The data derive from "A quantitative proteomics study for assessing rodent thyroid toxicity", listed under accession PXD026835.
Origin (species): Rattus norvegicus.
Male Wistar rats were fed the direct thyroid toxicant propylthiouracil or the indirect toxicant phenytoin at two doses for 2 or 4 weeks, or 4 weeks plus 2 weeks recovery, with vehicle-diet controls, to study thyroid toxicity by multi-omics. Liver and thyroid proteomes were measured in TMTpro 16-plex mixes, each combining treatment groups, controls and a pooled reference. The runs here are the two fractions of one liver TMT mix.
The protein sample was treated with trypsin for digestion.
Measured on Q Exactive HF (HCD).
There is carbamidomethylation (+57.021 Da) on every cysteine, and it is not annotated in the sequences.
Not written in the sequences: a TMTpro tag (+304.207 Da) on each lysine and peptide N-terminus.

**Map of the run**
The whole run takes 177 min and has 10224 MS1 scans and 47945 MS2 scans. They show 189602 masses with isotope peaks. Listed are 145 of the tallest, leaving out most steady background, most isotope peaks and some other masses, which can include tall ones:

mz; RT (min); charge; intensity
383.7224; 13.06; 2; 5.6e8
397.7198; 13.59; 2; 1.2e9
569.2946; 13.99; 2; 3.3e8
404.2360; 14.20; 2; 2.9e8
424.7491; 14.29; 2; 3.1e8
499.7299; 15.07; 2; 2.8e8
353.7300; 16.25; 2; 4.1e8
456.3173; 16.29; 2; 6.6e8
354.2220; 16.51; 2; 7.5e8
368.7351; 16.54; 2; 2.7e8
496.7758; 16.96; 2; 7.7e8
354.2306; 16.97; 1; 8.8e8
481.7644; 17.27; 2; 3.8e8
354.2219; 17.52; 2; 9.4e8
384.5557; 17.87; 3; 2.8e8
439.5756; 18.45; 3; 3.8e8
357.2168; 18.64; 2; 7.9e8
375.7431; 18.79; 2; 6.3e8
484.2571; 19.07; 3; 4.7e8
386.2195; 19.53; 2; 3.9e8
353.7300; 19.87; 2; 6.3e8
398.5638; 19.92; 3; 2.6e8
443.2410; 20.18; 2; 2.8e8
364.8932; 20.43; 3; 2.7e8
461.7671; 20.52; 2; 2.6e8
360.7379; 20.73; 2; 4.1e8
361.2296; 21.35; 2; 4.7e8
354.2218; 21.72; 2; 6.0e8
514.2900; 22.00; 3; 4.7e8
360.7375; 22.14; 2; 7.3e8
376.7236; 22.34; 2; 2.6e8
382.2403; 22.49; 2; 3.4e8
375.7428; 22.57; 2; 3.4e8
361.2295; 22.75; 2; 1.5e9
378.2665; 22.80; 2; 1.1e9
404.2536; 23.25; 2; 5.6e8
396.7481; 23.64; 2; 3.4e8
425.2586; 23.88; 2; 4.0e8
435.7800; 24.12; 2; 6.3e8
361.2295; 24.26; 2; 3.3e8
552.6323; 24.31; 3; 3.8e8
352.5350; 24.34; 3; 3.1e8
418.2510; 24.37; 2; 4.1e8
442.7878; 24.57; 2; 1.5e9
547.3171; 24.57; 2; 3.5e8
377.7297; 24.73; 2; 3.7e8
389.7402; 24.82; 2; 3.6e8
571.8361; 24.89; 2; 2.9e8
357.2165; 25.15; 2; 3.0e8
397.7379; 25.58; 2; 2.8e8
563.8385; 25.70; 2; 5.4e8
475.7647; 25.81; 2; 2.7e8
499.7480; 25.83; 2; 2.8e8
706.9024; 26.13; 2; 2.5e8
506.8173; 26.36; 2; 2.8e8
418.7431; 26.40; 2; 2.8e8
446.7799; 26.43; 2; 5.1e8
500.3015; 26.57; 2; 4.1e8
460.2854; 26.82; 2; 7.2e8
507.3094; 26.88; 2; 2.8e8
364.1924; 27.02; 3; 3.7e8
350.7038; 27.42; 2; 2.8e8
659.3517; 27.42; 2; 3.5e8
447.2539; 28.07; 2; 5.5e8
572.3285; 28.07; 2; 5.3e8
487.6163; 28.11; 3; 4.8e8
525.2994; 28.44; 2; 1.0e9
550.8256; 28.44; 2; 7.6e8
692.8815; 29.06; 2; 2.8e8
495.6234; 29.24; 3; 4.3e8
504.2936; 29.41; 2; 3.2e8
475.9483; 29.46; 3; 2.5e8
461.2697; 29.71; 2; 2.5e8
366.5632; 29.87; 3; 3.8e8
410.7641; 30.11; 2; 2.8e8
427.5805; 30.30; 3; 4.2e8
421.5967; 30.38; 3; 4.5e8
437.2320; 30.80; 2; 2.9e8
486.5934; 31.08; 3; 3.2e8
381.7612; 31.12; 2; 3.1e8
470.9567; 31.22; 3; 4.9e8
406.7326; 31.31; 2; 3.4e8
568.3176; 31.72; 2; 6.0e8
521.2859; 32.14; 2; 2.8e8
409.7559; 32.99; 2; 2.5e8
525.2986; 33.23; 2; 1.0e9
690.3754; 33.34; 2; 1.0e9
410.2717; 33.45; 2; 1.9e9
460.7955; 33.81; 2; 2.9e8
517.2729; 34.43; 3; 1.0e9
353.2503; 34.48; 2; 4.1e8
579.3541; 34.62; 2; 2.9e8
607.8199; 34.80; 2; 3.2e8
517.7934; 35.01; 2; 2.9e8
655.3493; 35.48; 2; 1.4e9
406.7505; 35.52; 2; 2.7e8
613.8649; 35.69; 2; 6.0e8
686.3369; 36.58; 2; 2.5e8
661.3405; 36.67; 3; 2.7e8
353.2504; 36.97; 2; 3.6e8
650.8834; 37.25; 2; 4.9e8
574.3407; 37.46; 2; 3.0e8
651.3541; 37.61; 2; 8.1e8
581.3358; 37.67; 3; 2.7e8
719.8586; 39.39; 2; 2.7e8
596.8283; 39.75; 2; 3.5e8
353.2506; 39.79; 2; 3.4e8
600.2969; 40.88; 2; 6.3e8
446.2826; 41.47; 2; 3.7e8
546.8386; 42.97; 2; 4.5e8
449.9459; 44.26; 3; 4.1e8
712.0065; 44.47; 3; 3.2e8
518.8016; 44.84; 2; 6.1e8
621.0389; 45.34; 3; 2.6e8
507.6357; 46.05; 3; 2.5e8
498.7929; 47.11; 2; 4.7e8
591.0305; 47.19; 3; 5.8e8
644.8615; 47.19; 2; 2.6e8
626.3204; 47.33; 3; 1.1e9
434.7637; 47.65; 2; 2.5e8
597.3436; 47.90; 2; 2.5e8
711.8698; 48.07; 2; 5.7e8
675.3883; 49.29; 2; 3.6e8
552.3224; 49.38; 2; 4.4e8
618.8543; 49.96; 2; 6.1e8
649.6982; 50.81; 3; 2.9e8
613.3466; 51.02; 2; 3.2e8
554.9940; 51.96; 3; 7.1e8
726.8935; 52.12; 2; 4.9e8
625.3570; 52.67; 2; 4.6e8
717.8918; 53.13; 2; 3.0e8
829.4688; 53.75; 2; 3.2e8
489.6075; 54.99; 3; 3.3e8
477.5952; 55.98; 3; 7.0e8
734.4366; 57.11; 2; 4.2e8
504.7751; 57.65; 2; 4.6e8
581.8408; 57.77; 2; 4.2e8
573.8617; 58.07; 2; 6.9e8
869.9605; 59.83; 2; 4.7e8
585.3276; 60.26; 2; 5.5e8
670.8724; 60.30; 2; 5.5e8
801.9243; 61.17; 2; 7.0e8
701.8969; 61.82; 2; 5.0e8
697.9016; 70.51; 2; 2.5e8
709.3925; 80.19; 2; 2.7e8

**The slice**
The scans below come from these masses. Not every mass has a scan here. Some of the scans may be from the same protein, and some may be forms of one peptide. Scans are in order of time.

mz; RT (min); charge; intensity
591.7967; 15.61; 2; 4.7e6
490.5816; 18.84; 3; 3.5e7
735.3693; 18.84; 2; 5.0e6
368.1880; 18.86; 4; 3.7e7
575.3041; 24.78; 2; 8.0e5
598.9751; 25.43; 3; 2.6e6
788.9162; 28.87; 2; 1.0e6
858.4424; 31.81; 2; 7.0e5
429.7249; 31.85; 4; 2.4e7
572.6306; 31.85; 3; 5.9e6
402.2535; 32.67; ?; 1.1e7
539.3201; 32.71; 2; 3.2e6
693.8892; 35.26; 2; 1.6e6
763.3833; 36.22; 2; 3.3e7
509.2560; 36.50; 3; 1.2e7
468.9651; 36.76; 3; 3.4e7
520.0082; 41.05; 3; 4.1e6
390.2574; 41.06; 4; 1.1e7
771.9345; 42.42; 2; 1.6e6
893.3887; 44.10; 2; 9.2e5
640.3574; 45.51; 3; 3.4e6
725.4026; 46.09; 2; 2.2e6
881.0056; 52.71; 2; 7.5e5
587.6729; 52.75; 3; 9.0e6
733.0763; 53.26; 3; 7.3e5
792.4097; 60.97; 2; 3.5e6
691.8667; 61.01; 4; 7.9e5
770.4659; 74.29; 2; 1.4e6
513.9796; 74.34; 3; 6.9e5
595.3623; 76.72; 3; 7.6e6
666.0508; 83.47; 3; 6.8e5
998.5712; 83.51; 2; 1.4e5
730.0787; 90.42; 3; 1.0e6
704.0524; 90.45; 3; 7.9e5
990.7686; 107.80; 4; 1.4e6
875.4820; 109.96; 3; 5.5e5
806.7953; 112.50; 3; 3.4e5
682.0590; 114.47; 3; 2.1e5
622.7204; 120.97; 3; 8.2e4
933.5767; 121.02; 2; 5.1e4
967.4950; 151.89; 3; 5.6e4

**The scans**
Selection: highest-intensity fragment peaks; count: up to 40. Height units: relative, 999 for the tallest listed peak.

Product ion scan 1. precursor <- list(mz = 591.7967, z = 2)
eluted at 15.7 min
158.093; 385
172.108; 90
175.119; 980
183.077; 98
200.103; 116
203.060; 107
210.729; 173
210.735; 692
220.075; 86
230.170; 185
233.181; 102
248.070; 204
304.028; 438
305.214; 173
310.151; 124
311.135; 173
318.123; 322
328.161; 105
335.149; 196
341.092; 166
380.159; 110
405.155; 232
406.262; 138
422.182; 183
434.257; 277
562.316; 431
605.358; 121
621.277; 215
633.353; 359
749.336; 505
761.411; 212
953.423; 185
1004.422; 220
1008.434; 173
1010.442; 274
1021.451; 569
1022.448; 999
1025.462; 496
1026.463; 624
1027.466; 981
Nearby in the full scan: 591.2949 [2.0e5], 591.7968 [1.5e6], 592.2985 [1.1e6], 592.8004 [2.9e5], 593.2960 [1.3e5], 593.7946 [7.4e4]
Fragment assignments: 175.119 (y1 +R), 335.149 (y2 +C), 422.182 (y3 +S), 621.277 (y5 +AQ), 749.336 (y6 +Q), 434.257 (b1 +E), 562.316 (b2 +Q), 633.353 (b3 +A), 761.411 (b4 +Q), 158.093 (y1-NH3), 318.123 (y2-NH3), 405.155 (y3-NH3), 406.262 (a1), 605.358 (a3), 328.161 (QAQ internal), 305.214 (tag ion)
Best hit: EQAQSCR, confident, 99%
Source protein: Spectrin alpha chain, non-erythrocytic 1 (Sptan1, P16086)

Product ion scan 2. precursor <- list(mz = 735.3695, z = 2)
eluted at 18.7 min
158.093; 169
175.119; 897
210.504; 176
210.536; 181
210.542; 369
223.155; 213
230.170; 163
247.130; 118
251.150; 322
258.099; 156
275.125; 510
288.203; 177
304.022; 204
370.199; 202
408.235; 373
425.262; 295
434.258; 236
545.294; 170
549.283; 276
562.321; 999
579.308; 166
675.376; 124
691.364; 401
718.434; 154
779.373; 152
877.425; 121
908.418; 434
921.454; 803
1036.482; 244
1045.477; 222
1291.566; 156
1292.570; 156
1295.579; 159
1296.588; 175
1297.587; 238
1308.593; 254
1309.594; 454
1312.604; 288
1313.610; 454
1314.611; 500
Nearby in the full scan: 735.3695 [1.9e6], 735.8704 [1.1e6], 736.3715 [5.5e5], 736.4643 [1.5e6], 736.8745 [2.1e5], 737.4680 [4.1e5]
Fragment assignments: 175.119 (y1 +R), 288.203 (y2 +L), 425.262 (y3 +H), 562.321 (y4 +H), 691.364 (y5 +E), 921.454 (y7 +TE), 1036.482 (y8 +D), 434.258 (b1 +E), 549.283 (b2 +D), 779.373 (b4 +TE), 908.418 (b5 +E), 1045.477 (b6 +H), 158.093 (y1-NH3), 408.235 (y3-NH3), 545.294 (y4-NH3), 223.155 (HL-CO internal), 247.130 (HH-CO internal), 251.150 (HL internal), 275.125 (HH internal)
Best hit: EDTEEHHLR, confident, 99%
Source protein: Heterogeneous nuclear ribonucleoproteins A2/B1 (Hnrnpa2b1, A7VJC2) (or a close relative)

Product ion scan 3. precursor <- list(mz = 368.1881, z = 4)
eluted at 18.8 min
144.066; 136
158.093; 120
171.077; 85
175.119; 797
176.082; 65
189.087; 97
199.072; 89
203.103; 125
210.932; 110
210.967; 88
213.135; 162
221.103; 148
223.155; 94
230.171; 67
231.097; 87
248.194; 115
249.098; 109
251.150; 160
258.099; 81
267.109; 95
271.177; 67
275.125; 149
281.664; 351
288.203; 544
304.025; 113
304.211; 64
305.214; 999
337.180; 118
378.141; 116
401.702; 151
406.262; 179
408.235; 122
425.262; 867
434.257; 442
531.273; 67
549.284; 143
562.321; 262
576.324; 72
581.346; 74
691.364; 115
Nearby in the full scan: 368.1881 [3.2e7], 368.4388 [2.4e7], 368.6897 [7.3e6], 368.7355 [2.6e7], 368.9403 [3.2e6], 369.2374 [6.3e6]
Same neutral mass as scan 2, in a different charge state and at about the same time. Shared peaks include scan 2's b1, b2, y1, y2, y3, y4 and y5.
Fragment assignments: 175.119 (y1 +R), 288.203 (y2 +L), 425.262 (y3 +H), 213.135 (y3²⁺), 562.321 (y4 +H), 281.664 (y4²⁺), 691.364 (y5 +E), 434.257 (b1 +E), 549.284 (b2 +D), 158.093 (y1-NH3), 271.177 (y2-NH3), 408.235 (y3-NH3), 337.180 (y5-H2O²⁺), 401.702 (y6-H2O²⁺), 531.273 (b2-H2O), 406.262 (a1), 203.103 (TE-CO internal), 223.155 (HL-CO internal), 231.097 (TE internal), 249.098 (EH-H2O internal), 251.150 (HL internal), 267.109 (EH internal), 275.125 (HH internal), 305.214 (tag ion)
Best hit: EDTEEHHLR, confident, 99%
Source protein: Heterogeneous nuclear ribonucleoproteins A2/B1 (Hnrnpa2b1, A7VJC2) (or a close relative)

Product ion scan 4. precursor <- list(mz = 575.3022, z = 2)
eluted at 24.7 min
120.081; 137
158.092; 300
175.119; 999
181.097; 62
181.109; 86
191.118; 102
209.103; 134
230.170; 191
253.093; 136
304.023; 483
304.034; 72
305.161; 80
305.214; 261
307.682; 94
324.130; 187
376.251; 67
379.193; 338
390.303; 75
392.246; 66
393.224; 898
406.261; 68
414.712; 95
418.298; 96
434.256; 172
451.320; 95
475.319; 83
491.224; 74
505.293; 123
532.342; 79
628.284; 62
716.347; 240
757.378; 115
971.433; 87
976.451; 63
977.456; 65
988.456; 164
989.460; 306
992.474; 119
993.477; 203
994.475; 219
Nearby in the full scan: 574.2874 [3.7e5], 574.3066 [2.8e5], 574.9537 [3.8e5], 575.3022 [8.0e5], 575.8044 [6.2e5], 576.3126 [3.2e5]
Fragment assignments: 175.119 (y1 +R), 393.224 (y3 +AF), 716.347 (y6 +AHD), 434.256 (b1 +E), 505.293 (b2 +A), 757.378 (b4 +HD), 379.193 (b4²⁺), 414.712 (b5²⁺ +A), 158.092 (y1-NH3), 305.161 (y2-NH3), 491.224 (y4-NH3), 628.284 (y5-NH3), 406.261 (a1), 181.109 (AH-CO internal), 209.103 (AH internal), 253.093 (HD internal), 324.130 (AHD internal), 120.081 (imm F), 305.214 (tag ion)
Best hit: EAHDAFR, confident, 98%
Source protein: Spectrin alpha chain, non-erythrocytic 1 (Sptan1, P16086)

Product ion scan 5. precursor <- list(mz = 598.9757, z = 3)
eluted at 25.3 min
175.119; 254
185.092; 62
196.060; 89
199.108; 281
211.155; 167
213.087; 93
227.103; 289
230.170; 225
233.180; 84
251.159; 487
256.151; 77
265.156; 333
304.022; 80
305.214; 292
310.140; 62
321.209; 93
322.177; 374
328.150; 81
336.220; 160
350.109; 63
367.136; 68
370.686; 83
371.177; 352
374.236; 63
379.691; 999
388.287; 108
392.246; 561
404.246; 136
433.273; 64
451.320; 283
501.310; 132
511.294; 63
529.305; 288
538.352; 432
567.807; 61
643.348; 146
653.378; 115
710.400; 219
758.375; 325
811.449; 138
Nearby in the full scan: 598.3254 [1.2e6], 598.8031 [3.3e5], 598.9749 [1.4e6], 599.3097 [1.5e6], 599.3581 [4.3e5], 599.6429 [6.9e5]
Fragment assignments: 451.320 (y1 +K), 538.352 (y2 +S), 653.378 (y3 +D), 710.400 (y4 +G), 811.449 (y5 +T), 392.246 (b1 +S), 529.305 (b2 +H), 265.156 (b2²⁺), 643.348 (b3 +N), 322.177 (b3²⁺), 758.375 (b4 +D), 379.691 (b4²⁺), 511.294 (b2-H2O), 256.151 (b2-H2O²⁺), 370.686 (b4-H2O²⁺), 371.177 (b4-NH3²⁺), 501.310 (a2), 185.092 (DP-CO internal), 199.108 (PE-CO internal), 213.087 (DP internal), 227.103 (PE internal), 310.140 (PET-H2O internal), 328.150 (PET internal), 367.136 (HND internal), 305.214 (tag ion)
Best hit: SHNDPETGDSK, confident, 99%
Source protein: Lipopolysaccharide-responsive and beige-like anchor protein (Lrba, A0A0G2JYR4)

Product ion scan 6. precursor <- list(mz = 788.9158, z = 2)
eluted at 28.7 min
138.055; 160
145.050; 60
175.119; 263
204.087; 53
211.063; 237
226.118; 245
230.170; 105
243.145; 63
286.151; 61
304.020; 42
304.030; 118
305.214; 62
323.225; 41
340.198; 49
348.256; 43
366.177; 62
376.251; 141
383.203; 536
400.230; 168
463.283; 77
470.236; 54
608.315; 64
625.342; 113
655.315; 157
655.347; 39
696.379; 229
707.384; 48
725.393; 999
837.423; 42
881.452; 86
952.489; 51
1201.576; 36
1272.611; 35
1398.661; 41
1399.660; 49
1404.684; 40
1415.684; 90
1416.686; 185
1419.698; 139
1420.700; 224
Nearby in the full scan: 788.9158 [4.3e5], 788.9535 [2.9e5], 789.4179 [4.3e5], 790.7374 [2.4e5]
Fragment assignments: 175.119 (y1 +R), 400.230 (y3 +PQ), 625.342 (y5 +PQ), 696.379 (y6 +A), 1201.576 (y11), 376.251 (b1 +A), 463.283 (b2 +S), 881.452 (b6), 952.489 (b7 +A), 286.151 (y2-NH3), 383.203 (y3-NH3), 608.315 (y5-NH3), 348.256 (a1), 305.214 (tag ion)
Best hit: ASTSTEAPQPQR, confident, 99%
Source protein: Lipopolysaccharide-responsive and beige-like anchor protein (Lrba, A0A0G2JYR4)

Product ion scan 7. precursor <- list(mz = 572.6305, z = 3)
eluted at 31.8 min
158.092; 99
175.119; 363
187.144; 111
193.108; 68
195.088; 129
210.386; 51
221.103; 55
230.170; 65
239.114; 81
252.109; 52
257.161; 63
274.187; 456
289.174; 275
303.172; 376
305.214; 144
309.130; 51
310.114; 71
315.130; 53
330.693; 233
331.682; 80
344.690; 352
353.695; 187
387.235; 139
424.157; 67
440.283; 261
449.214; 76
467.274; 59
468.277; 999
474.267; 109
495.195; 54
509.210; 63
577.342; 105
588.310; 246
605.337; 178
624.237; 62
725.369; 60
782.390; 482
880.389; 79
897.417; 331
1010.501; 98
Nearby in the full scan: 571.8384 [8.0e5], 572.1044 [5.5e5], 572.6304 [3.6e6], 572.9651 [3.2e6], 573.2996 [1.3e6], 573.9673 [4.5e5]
Fragment assignments: 175.119 (y1 +R), 274.187 (y2 +V), 474.267 (y4 +AE), 588.310 (y5 +N), 725.369 (y6 +H), 782.390 (y7 +G), 897.417 (y8 +N[Deamidated]), 449.214 (y8²⁺), 1010.501 (y9 +I), 468.277 (b1 +Y), 605.337 (b2 +H), 303.172 (b2²⁺), 353.695 (b3²⁺ +T), 158.092 (y1-NH3), 257.161 (y2-NH3), 880.389 (y8-NH3), 344.690 (b3-H2O²⁺), 440.283 (a1), 577.342 (a2), 195.088 (GH internal), 221.103 (HT-H2O internal), 239.114 (HT internal), 252.109 (HN internal), 309.130 (GHN internal), 310.114 (N[Deamidated]GH internal), 315.130 (NAE internal), 424.157 (N[Deamidated]GHN internal), 305.214 (tag ion)
Best hit: YHTIN[Deamidated]GHNAEVR, confident, 99%
Source protein: Heterogeneous nuclear ribonucleoproteins A2/B1 (Hnrnpa2b1, A7VJC2)

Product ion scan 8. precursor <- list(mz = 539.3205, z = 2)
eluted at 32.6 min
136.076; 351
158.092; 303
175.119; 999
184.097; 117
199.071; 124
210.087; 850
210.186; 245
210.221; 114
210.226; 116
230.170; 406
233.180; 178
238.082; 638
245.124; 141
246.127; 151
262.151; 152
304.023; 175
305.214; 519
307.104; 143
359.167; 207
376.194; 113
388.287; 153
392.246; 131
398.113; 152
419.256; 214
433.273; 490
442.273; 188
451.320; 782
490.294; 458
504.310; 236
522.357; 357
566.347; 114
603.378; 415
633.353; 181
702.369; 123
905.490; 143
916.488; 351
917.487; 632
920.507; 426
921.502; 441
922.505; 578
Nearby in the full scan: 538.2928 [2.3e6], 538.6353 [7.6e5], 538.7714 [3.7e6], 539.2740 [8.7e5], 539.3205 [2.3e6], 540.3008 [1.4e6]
Fragment assignments: 175.119 (y1 +R), 262.151 (y2 +S), 376.194 (y3 +N), 419.256 (b1 +N), 490.294 (b2 +A), 603.378 (b3 +L), 158.092 (y1-NH3), 245.124 (y2-NH3), 359.167 (y3-NH3), 305.214 (tag ion)
Best hit: NALVNSR, confident, 99%
Source protein: Apolipoprotein B-100 (Apob, Q7TMA5)

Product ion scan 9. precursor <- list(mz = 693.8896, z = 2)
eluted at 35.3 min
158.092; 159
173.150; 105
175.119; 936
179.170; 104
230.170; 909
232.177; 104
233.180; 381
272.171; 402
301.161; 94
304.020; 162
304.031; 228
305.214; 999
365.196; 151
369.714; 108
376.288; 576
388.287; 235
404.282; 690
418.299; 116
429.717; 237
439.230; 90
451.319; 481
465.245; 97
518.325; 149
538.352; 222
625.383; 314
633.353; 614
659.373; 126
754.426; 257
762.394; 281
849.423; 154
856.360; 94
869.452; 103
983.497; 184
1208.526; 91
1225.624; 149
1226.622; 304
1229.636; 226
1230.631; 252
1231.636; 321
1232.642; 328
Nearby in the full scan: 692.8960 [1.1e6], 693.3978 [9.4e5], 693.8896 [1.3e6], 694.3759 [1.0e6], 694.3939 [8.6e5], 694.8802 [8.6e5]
Fragment assignments: 451.319 (y1 +K), 538.352 (y2 +S), 625.383 (y3 +S), 754.426 (y4 +E), 869.452 (y5 +D), 983.497 (y6 +N), 404.282 (b1 +V), 518.325 (b2 +N), 633.353 (b3 +D), 762.394 (b4 +E), 849.423 (b5 +S), 376.288 (a1), 305.214 (tag ion)
Best hit: VNDESSK, confident, 99%
Source protein: Apolipoprotein B-100 (Apob, Q7TMA5)

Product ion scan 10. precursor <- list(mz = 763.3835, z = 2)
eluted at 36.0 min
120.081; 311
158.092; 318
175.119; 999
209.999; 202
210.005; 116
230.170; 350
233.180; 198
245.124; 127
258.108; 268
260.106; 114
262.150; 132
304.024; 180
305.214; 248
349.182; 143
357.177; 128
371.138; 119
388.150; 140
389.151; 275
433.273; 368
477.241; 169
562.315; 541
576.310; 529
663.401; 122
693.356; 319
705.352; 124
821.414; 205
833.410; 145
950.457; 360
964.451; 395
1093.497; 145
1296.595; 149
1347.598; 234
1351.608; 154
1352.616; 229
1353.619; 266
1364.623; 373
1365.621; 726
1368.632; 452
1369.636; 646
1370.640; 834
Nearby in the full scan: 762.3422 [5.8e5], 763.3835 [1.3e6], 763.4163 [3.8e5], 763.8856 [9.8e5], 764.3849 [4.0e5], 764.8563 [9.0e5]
Fragment assignments: 175.119 (y1 +R), 262.150 (y2 +S), 349.182 (y3 +S), 477.241 (y4 +Q), 576.310 (y5 +V), 705.352 (y6 +E), 833.410 (y7 +Q), 964.451 (y8 +M), 1093.497 (y9 +E), 433.273 (b1 +Q), 562.315 (b2 +E), 693.356 (b3 +M), 821.414 (b4 +Q), 950.457 (b5 +E), 158.092 (y1-NH3), 245.124 (y2-NH3), 258.108 (QE internal), 260.106 (MQ internal), 357.177 (QEV internal), 371.138 (EMQ-H2O internal), 389.151 (EMQ internal), 305.214 (tag ion)
Best hit: QEMQEVQSSR, confident, 99%
Source protein: Heterogeneous nuclear ribonucleoproteins A2/B1 (Hnrnpa2b1, A7VJC2)

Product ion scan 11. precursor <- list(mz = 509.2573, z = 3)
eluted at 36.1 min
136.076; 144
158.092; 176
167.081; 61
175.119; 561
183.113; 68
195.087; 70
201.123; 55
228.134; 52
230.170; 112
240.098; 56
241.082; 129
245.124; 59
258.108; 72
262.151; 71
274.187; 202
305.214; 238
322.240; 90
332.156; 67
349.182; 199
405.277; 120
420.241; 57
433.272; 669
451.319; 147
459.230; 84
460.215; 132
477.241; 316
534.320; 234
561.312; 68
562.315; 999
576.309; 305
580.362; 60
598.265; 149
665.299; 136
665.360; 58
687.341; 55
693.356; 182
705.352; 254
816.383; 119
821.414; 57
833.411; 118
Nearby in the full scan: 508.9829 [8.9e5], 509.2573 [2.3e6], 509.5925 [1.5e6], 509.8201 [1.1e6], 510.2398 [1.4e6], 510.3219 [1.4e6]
Same neutral mass as scan 10, in a different charge state and at about the same time. The peaks in common include that scan's b4, y1, y2, y3, y4, y5, y6 and y7.
Fragment assignments: 175.119 (y1 +R), 262.151 (y2 +S), 349.182 (y3 +S), 477.241 (y4 +Q), 576.309 (y5 +V), 705.352 (y6 +E), 833.411 (y7 +Q), 433.272 (b1 +Q), 562.315 (b2 +E), 693.356 (b3 +M), 821.414 (b4 +Q), 158.092 (y1-NH3), 245.124 (y2-NH3), 332.156 (y3-NH3), 459.230 (y4-H2O), 460.215 (y4-NH3), 687.341 (y6-H2O), 816.383 (y7-NH3), 405.277 (a1), 534.320 (a2), 665.360 (a3), 228.134 (VQ internal), 240.098 (QE-H2O internal), 258.108 (QE internal), 305.214 (tag ion)
Best hit: QEMQEVQSSR, confident, 99%
Source protein: Heterogeneous nuclear ribonucleoproteins A2/B1 (Hnrnpa2b1, A7VJC2)

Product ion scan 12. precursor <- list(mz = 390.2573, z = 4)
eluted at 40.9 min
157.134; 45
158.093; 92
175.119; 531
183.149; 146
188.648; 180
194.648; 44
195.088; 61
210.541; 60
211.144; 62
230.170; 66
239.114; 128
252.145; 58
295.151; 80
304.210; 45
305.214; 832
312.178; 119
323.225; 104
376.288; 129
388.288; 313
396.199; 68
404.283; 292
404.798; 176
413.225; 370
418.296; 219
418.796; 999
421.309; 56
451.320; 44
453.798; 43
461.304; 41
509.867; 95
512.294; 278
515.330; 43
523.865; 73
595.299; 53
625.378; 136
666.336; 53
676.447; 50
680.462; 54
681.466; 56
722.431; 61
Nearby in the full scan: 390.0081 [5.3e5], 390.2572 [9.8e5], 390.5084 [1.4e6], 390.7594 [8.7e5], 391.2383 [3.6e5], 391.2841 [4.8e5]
Fragment assignments: 175.119 (y1 +R), 312.178 (y2 +H), 512.294 (y4 +SI), 625.378 (y5 +L), 722.431 (y6 +P), 404.283 (b1 +V), 418.796 (b2²⁺ +K), 523.865 (b4²⁺ +PL), 158.093 (y1-NH3), 295.151 (y2-NH3), 376.288 (a1), 183.149 (PL-CO internal), 211.144 (PL internal), 305.214 (tag ion)
Best hit: VKPLSIHR, confident, 99%
Source protein: Deubiquitinase DESI2 (Desi2, A0A8I6AER3)

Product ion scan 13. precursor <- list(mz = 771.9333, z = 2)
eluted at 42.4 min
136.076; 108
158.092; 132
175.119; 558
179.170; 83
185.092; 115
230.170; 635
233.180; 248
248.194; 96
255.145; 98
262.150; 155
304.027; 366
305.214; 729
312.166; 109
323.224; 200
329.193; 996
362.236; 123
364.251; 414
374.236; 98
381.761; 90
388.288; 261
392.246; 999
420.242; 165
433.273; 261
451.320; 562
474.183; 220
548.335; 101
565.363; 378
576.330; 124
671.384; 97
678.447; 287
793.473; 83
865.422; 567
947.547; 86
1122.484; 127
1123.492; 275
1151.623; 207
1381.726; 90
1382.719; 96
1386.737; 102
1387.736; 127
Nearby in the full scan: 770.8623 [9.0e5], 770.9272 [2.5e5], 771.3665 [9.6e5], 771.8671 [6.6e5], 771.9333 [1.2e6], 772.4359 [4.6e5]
Fragment assignments: 451.320 (y1 +K), 565.363 (y2 +N), 678.447 (y3 +I), 793.473 (y4 +D), 1151.623 (y8), 392.246 (b1 +S), 576.330 (b3 +PS), 865.422 (b6 +SSD), 364.251 (a1), 548.335 (a3), 474.183 (PSSSD internal), 305.214 (tag ion)
Best hit: SPSSSDINK, confident, 99%
Source protein: Apolipoprotein B-100 (Apob, Q7TMA5)

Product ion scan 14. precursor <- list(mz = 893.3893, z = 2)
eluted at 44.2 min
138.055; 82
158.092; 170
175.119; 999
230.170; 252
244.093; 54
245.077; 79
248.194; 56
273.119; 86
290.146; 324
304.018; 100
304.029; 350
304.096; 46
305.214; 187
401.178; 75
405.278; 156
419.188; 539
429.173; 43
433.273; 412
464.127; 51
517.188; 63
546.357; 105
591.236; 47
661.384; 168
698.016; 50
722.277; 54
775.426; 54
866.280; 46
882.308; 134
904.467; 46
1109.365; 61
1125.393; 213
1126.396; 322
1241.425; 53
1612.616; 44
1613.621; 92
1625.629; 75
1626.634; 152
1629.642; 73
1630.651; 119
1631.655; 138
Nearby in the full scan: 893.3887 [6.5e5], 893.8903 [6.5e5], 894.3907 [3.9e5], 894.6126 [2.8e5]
Fragment assignments: 175.119 (y1 +R), 290.146 (y2 +D), 419.188 (y3 +E), 591.236 (y5 +GD), 722.277 (y6 +M), 882.308 (y7 +C), 1125.393 (y9 +NE), 433.273 (b1 +Q), 546.357 (b2 +I), 661.384 (b3 +D), 775.426 (b4 +N), 904.467 (b5 +E), 158.092 (y1-NH3), 273.119 (y2-NH3), 401.178 (y3-H2O), 517.188 (y4-NH3), 405.278 (a1), 244.093 (NE internal), 245.077 (DE internal), 304.096 (MGD internal), 464.127 (CMGD internal), 305.214 (tag ion)
Best hit: QIDNECMGDEDR, confident, 99%
Source protein: Apolipoprotein B-100 (Apob, Q7TMA5)

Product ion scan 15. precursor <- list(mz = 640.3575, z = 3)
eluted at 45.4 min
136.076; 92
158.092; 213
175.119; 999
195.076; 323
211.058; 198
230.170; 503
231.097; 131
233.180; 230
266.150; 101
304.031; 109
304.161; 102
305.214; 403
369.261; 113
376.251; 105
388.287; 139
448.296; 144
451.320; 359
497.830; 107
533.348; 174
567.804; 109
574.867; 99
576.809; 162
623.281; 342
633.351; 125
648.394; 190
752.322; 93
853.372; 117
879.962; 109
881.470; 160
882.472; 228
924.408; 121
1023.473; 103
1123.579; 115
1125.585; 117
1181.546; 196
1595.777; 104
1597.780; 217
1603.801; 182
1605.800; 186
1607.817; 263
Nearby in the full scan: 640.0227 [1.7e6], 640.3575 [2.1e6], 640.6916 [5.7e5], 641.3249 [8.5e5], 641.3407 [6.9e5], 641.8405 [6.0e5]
Fragment assignments: 175.119 (y1 +R), 304.161 (y2 +E), 623.281 (y5 +MST), 752.322 (y6 +E), 853.372 (y7 +T), 924.408 (y8 +A), 1023.473 (y9 +V), 1181.546 (y11 +GT), 369.261 (b1²⁺ +K), 448.296 (b3²⁺ +GT), 497.830 (b4²⁺ +V), 533.348 (b5²⁺ +A), 648.394 (b7²⁺ +TE), 158.092 (y1-NH3), 574.867 (b6-H2O²⁺), 305.214 (tag ion)
Best hit: KGTVATEMSTER with an M+1 precursor, confident, 99%
Source protein: Apolipoprotein B-100 (Apob, Q7TMA5)

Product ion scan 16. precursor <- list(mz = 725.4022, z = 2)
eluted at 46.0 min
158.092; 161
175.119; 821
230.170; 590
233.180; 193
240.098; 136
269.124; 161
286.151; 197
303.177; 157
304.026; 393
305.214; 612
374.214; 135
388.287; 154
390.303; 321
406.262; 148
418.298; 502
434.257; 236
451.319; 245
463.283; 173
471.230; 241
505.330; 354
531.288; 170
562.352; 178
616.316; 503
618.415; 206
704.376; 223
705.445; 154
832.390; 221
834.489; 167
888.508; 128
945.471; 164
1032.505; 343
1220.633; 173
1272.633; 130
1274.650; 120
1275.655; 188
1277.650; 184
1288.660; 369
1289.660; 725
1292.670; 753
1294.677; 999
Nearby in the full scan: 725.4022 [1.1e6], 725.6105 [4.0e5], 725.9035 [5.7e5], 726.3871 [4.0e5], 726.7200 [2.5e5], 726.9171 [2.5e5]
Fragment assignments: 175.119 (y1 +R), 303.177 (y2 +Q), 374.214 (y3 +A), 616.316 (y5 +QN), 832.390 (y7 +SE), 945.471 (y8 +I), 1032.505 (y9 +S), 418.298 (b1 +L), 505.330 (b2 +S), 618.415 (b3 +I), 705.445 (b4 +S), 834.489 (b5 +E), 158.092 (y1-NH3), 286.151 (y2-NH3), 471.230 (y4-NH3), 390.303 (a1), 305.214 (tag ion)
Best hit: LSISEQNAQR, confident, 99%
Source protein: Apolipoprotein B-100 (Apob, Q7TMA5)

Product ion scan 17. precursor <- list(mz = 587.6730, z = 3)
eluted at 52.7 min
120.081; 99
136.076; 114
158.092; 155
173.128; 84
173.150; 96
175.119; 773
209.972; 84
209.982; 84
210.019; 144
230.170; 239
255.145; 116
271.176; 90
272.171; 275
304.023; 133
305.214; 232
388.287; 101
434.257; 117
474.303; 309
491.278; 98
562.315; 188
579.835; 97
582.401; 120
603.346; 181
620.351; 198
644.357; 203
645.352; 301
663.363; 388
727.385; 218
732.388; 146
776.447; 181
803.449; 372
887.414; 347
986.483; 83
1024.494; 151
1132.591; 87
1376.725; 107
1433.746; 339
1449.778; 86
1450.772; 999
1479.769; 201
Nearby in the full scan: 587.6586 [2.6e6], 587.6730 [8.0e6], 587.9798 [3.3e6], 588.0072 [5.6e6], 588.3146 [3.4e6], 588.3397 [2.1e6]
Fragment assignments: 175.119 (y1 +R), 474.303 (y4 +VSL), 603.346 (y5 +E), 732.388 (y6 +E), 1024.494 (y8 +YE), 579.835 (b4²⁺), 644.357 (b5²⁺ +E), 158.092 (y1-NH3), 271.176 (y2-NH3), 136.076 (imm Y), 305.214 (tag ion)
Best hit: KYEEEVSLR, confident, 99%

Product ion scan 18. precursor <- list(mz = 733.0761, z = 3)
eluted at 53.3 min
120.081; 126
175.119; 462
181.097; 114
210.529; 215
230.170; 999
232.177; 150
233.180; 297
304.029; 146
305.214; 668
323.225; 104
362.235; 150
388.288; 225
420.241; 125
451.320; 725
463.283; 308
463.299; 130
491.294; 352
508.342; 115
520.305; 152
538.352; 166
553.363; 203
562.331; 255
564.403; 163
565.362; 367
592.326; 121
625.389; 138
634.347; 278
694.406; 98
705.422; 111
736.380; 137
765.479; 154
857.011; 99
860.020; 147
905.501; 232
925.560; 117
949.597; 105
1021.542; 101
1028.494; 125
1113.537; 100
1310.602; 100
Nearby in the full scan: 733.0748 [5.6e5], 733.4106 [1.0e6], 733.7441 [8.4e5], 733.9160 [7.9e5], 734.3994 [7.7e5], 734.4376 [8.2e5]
Fragment assignments: 451.320 (y1 +K), 564.403 (y2 +I), 420.241 (b1 +D), 491.294 (b3²⁺ +KE), 592.326 (b5²⁺ +SD), 305.214 (tag ion)
Best hit: DKESDGETYIK, leaning, 75%
Source protein: Apolipoprotein B-100 (Apob, Q7TMA5), if the peptide is right

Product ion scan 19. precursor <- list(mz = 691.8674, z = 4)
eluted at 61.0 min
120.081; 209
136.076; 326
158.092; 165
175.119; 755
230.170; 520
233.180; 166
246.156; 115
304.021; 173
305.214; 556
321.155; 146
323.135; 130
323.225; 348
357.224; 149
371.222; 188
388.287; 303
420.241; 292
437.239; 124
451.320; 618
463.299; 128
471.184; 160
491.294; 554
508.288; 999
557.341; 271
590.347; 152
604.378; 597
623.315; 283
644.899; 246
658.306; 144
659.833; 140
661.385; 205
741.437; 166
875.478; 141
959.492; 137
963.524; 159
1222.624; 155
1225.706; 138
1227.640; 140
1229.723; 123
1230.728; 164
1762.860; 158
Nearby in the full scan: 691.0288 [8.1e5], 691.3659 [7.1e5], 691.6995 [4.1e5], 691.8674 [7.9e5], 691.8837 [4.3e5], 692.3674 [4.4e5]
Fragment assignments: 175.119 (y1 +R), 246.156 (y2 +A), 557.341 (y5 +PLT), 644.899 (y9²⁺), 491.294 (b1 +W), 604.378 (b2 +L), 741.437 (b3 +H), 371.222 (b3²⁺), 158.092 (y1-NH3), 463.299 (a1), 305.214 (tag ion)
Best hit: WLHCM[Oxidation]TDDPPTTKPLTAR, fairly confident, 90%
Source protein: NADH dehydrogenase [ubiquinone] 1 alpha subcomplex subunit 12 (Ndufa12, F1LXA0)

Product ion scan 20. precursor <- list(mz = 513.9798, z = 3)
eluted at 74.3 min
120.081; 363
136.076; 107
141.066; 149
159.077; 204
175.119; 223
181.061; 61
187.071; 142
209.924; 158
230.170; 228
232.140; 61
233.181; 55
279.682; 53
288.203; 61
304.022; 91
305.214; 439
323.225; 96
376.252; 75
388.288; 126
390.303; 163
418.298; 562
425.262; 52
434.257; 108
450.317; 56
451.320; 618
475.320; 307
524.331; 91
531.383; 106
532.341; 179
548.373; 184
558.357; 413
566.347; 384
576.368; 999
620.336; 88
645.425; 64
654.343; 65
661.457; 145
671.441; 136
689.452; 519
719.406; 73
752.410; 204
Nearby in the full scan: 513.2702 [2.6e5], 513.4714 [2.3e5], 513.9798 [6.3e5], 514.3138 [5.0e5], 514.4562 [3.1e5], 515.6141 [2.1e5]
Fragment assignments: 451.320 (y1 +K), 566.347 (y2 +D), 752.410 (y4 +GE), 418.298 (b1 +L), 475.320 (b2 +G), 576.368 (b3 +T), 689.452 (b4 +L), 558.357 (b3-H2O), 671.441 (b4-H2O), 390.303 (a1), 548.373 (a3), 661.457 (a4), 141.066 (GT-H2O internal), 159.077 (GT internal), 187.071 (GE internal), 305.214 (tag ion)
Best hit: LGTLVGEDK, confident, 99%
Source protein: NADH dehydrogenase [ubiquinone] 1 alpha subcomplex subunit 12 (Ndufa12, F1LXA0)

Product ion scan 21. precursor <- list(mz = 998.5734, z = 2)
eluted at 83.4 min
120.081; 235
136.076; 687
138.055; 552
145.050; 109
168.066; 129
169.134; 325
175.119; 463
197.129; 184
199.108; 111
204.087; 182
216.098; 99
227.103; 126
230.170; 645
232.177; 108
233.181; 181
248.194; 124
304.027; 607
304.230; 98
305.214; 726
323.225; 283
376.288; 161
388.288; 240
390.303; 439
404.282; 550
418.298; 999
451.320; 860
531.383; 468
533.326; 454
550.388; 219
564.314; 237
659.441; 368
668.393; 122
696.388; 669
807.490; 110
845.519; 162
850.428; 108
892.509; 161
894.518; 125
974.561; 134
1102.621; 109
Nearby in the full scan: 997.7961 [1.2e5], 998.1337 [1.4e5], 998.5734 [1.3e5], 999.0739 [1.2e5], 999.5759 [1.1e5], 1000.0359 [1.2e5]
Fragment assignments: 451.320 (y1 +K), 550.388 (y2 +V), 807.490 (y4 +EQ), 894.518 (y5 +S), 418.298 (b1 +L), 531.383 (b2 +L), 659.441 (b3 +Q), 845.519 (b4 +W), 974.561 (b5 +E), 1102.621 (b6 +Q), 390.303 (a1), 305.214 (tag ion)
Best hit: LLQWEQSEQVK, confident, 99%
Source protein: Apolipoprotein B-100 (Apob, Q7TMA5)

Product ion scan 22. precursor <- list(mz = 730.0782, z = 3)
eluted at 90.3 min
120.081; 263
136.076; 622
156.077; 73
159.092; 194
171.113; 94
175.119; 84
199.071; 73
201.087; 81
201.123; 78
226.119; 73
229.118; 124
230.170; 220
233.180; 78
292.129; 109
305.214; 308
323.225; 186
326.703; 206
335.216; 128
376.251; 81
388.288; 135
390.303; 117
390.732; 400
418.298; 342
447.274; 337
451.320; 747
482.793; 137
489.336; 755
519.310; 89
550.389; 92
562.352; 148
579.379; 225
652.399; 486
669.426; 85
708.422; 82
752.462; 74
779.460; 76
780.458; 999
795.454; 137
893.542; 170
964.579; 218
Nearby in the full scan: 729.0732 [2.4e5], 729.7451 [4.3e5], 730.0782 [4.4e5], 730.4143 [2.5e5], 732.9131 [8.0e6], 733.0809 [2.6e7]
Fragment assignments: 451.320 (y1 +K), 579.379 (y2 +Q), 708.422 (y3 +E), 795.454 (y4 +S), 418.298 (b1 +I), 489.336 (b2 +A), 652.399 (b3 +Y), 780.458 (b4 +Q), 893.542 (b5 +L), 964.579 (b6 +A), 562.352 (y2-NH3), 390.303 (a1), 752.462 (a4), 171.113 (AV internal), 201.087 (EA internal), 201.123 (VE-CO internal), 229.118 (VE internal), 292.129 (YQ internal), 136.076 (imm Y), 305.214 (tag ion)
Best hit: IAYQLAVEAESEQK with an M+1 precursor, fairly confident, 90%

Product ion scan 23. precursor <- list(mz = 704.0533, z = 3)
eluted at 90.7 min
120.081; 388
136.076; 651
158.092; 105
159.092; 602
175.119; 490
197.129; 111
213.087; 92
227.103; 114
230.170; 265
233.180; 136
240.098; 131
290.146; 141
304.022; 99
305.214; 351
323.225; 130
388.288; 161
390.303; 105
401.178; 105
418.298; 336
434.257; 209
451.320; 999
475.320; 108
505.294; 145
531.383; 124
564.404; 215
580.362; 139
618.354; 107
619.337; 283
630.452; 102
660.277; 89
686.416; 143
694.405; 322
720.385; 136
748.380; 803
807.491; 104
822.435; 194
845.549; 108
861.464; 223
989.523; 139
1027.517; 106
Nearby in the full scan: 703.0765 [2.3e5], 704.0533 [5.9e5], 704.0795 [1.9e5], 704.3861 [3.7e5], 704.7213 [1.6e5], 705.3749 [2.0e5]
Fragment assignments: 451.320 (y1 +K), 580.362 (y2 +E), 694.405 (y3 +N), 807.491 (y4 +I), 434.257 (b1 +E), 505.294 (b2 +A), 619.337 (b3 +N), 748.380 (b4 +E), 861.464 (b5 +L), 989.523 (b6 +Q), 720.385 (a4), 159.092 (imm W), 305.214 (tag ion)
Best hit: EANELQQWINEK, confident, 99%
Source protein: Spectrin alpha chain, non-erythrocytic 1 (Sptan1, P16086)

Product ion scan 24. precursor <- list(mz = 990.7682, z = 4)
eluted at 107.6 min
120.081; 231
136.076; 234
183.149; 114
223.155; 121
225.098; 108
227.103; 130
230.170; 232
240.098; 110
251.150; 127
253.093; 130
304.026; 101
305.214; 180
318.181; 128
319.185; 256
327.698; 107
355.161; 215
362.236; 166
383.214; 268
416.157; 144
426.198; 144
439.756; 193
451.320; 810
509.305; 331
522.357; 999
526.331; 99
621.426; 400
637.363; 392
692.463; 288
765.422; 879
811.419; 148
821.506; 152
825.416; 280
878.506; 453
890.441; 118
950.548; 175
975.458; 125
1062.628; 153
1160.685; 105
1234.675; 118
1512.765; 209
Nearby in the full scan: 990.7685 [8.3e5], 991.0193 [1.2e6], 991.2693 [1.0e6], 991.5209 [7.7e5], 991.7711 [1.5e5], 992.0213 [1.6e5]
Fragment assignments: no assignments
Best hit: no confident match

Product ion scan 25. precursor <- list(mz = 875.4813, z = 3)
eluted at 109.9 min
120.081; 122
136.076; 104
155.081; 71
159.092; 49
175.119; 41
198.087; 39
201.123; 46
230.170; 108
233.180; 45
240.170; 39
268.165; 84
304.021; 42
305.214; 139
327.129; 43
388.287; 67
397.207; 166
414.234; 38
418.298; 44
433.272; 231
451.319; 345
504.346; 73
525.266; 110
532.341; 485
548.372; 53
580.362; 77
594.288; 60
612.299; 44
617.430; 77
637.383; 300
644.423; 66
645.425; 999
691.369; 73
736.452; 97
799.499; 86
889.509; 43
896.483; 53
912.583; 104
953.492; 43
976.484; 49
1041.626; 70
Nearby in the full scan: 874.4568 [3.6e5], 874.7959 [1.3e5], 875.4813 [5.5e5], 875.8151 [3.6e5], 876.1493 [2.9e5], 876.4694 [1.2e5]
Fragment assignments: 451.319 (y1 +K), 580.362 (y2 +E), 637.383 (y3 +G), 736.452 (y4 +V), 896.483 (y5 +C), 433.272 (b1 +Q), 532.341 (b2 +V), 645.425 (b3 +I), 799.499 (b5 +PG), 912.583 (b6 +L), 1041.626 (b7 +E), 504.346 (a2), 617.430 (a3), 155.081 (PG internal), 201.123 (SL internal), 268.165 (IPG internal), 397.207 (PGLE internal), 525.266 (PGLEQ internal), 612.299 (PGLEQS internal), 305.214 (tag ion)
Best hit: QVIPGLEQSLLDMCVGEK, confident, 99%
Source protein: peptidylprolyl isomerase (Fkbp11, A6KCA2)

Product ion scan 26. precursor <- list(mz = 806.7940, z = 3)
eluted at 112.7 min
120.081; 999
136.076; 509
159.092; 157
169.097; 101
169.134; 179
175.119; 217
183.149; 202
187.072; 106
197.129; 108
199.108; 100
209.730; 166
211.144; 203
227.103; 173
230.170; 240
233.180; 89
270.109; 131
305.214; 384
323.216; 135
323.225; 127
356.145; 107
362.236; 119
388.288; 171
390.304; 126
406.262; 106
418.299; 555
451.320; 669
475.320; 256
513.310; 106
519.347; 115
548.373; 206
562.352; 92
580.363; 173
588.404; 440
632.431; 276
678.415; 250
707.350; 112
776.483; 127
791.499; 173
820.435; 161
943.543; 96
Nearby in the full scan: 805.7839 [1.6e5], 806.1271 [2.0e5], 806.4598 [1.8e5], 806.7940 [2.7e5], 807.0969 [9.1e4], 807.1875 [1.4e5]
Fragment assignments: 451.320 (y1 +K), 580.363 (y2 +E), 776.483 (y4 +PV), 406.262 (b1 +T), 519.347 (b2 +I), 632.431 (b3 +L), 562.352 (y2-H2O), 120.081 (imm F), 305.214 (tag ion)
Best hit: TILFDTFVNDVAPVEK with an M+2 precursor, leaning, 80%
Source protein: Apolipoprotein B-100 (Apob, Q7TMA5), if the peptide is right

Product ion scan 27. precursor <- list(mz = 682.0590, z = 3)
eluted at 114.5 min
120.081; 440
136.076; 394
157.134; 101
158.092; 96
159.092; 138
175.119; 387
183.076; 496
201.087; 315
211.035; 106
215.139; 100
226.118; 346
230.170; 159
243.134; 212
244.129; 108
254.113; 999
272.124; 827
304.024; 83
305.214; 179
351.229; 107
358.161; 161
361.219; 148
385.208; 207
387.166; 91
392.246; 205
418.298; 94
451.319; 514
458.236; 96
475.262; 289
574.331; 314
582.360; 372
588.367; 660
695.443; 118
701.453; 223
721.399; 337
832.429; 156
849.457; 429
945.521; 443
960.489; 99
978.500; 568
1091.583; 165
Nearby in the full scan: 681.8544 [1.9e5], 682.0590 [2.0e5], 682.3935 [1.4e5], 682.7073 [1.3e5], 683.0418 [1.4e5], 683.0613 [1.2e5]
Fragment assignments: 451.319 (y1 +K), 582.360 (y2 +M), 695.443 (y3 +L), 392.246 (b1 +S), 588.367 (b3 +PV), 701.453 (b4 +L), 945.521 (b6 +ED), 358.161 (LED internal), 136.076 (imm Y), 305.214 (tag ion)
Best hit: SPVLEDIAGYLMK, confident, 99%
Source protein: Apolipoprotein B-100 (Apob, Q7TMA5)

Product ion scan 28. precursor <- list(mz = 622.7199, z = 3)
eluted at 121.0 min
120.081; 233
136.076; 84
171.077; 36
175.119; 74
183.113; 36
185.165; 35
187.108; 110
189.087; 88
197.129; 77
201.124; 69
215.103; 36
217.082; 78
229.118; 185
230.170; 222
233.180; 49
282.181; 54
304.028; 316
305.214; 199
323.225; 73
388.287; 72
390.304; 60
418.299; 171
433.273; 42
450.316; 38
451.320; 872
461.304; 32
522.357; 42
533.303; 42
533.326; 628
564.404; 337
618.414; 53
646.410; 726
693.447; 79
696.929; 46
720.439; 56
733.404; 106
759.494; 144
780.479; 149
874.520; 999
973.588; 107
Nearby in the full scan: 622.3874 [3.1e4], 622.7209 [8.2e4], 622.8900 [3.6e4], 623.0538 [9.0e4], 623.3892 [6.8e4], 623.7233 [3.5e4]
Fragment assignments: 451.320 (y1 +K), 564.404 (y2 +I), 693.447 (y3 +E), 780.479 (y4 +S), 418.299 (b1 +L), 533.326 (b2 +D), 646.410 (b3 +I), 759.494 (b4 +L), 874.520 (b5 +D), 973.588 (b6 +V), 390.304 (a1), 618.414 (a3), 183.113 (LS-H2O internal), 187.108 (DV-CO internal), 189.087 (SE-CO internal), 201.124 (LS internal), 215.103 (DV internal), 217.082 (SE internal), 229.118 (DI internal), 305.214 (tag ion)
Best hit: LDILDVLSEIK, confident, 99%
Source protein: Adenylosuccinate synthetase isozyme 1 (Adss1, M0R629)

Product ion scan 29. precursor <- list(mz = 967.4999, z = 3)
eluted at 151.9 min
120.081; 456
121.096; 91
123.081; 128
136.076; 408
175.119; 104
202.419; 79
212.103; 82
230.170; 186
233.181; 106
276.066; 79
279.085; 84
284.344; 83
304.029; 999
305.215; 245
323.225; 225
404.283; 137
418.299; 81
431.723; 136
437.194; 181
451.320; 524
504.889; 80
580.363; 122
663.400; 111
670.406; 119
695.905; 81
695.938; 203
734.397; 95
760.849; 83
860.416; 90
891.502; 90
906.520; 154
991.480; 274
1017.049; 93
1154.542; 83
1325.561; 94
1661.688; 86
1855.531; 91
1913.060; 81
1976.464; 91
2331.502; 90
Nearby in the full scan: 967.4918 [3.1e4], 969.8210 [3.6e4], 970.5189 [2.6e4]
Fragment assignments: no assignments
Best hit: unassigned

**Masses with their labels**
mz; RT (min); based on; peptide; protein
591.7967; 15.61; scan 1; EQAQSCR; Sptan1
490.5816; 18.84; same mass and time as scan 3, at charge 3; EDTEEHHLR; Hnrnpa2b1 (or a close relative)
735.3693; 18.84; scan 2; EDTEEHHLR; Hnrnpa2b1 (or a close relative)
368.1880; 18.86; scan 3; EDTEEHHLR; Hnrnpa2b1 (or a close relative)
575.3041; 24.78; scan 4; EAHDAFR; Sptan1
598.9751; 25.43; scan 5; SHNDPETGDSK; Lrba
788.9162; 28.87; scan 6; ASTSTEAPQPQR; Lrba
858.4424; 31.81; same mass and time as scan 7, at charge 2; YHTIN[Deamidated]GHNAEVR; Hnrnpa2b1
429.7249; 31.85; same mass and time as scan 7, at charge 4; YHTIN[Deamidated]GHNAEVR; Hnrnpa2b1
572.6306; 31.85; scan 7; YHTIN[Deamidated]GHNAEVR; Hnrnpa2b1
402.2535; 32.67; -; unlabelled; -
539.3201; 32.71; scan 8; NALVNSR; Apob
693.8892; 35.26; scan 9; VNDESSK; Apob
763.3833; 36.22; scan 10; QEMQEVQSSR; Hnrnpa2b1
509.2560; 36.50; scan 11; QEMQEVQSSR; Hnrnpa2b1
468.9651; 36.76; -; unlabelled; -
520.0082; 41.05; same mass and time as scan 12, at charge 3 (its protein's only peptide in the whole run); VKPLSIHR; Desi2 (rests on one peptide)
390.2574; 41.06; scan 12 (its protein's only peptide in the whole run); VKPLSIHR; Desi2 (rests on one peptide)
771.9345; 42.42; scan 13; SPSSSDINK; Apob
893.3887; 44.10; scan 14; QIDNECMGDEDR; Apob
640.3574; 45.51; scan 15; KGTVATEMSTER with an M+1 precursor; Apob
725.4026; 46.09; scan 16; LSISEQNAQR; Apob
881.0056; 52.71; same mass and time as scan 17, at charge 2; KYEEEVSLR; -
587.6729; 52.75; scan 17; KYEEEVSLR; -
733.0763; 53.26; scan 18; DKESDGETYIK (uncertain); Apob, if the peptide is right
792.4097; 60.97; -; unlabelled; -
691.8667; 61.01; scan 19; WLHCM[Oxidation]TDDPPTTKPLTAR; Ndufa12
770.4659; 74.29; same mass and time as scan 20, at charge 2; LGTLVGEDK; Ndufa12
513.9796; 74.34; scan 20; LGTLVGEDK; Ndufa12
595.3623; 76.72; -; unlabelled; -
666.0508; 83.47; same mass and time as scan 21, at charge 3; LLQWEQSEQVK; Apob
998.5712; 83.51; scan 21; LLQWEQSEQVK; Apob
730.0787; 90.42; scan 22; IAYQLAVEAESEQK with an M+1 precursor; -
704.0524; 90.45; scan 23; EANELQQWINEK; Sptan1
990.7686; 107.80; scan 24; unlabelled; -
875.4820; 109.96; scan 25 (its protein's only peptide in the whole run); QVIPGLEQSLLDMCVGEK; Fkbp11 (rests on one peptide)
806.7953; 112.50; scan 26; TILFDTFVNDVAPVEK with an M+2 precursor (uncertain); Apob, if the peptide is right
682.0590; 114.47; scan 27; SPVLEDIAGYLMK; Apob
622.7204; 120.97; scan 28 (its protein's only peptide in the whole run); LDILDVLSEIK; Adss1 (rests on one peptide)
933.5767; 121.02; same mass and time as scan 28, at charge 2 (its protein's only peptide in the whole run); LDILDVLSEIK; Adss1 (rests on one peptide)
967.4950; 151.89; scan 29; unlabelled; -

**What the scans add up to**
- Scans 1, 4 and 23: 3 peptides of Spectrin alpha chain, non-erythrocytic 1 (Sptan1, P16086). These scans cover residues 951-957, 1099-1110 and 2131-2137 of its 2472 residues.
- Scans 2, 3, 7, 10 and 11: 3 peptides of Heterogeneous nuclear ribonucleoproteins A2/B1 (Hnrnpa2b1, A7VJC2). These scans cover residues 121-129, 174-185 and 191-200 of its 353 residues. 1 of the peptides could also come from a close relative.
- Scans 5 and 6: 2 peptides of Lipopolysaccharide-responsive and beige-like anchor protein (Lrba, A0A0G2JYR4). These scans cover residues 1185-1195 and 1281-1292 of its 2883 residues.
- Scans 8, 9, 13, 14, 15, 16, 21 and 27: 8 peptides of Apolipoprotein B-100 (Apob, Q7TMA5). These scans cover residues 183-194, 322-331, 448-472, 556-564, 568-578, 605-611 and 1067-1073 of its 4743 residues. Scans 18 and 26 may belong here too.
- Scans 19 and 20: 2 peptides of NADH dehydrogenase [ubiquinone] 1 alpha subcomplex subunit 12 (Ndufa12, F1LXA0). These scans cover residues 39-47 and 93-110 of its 149 residues.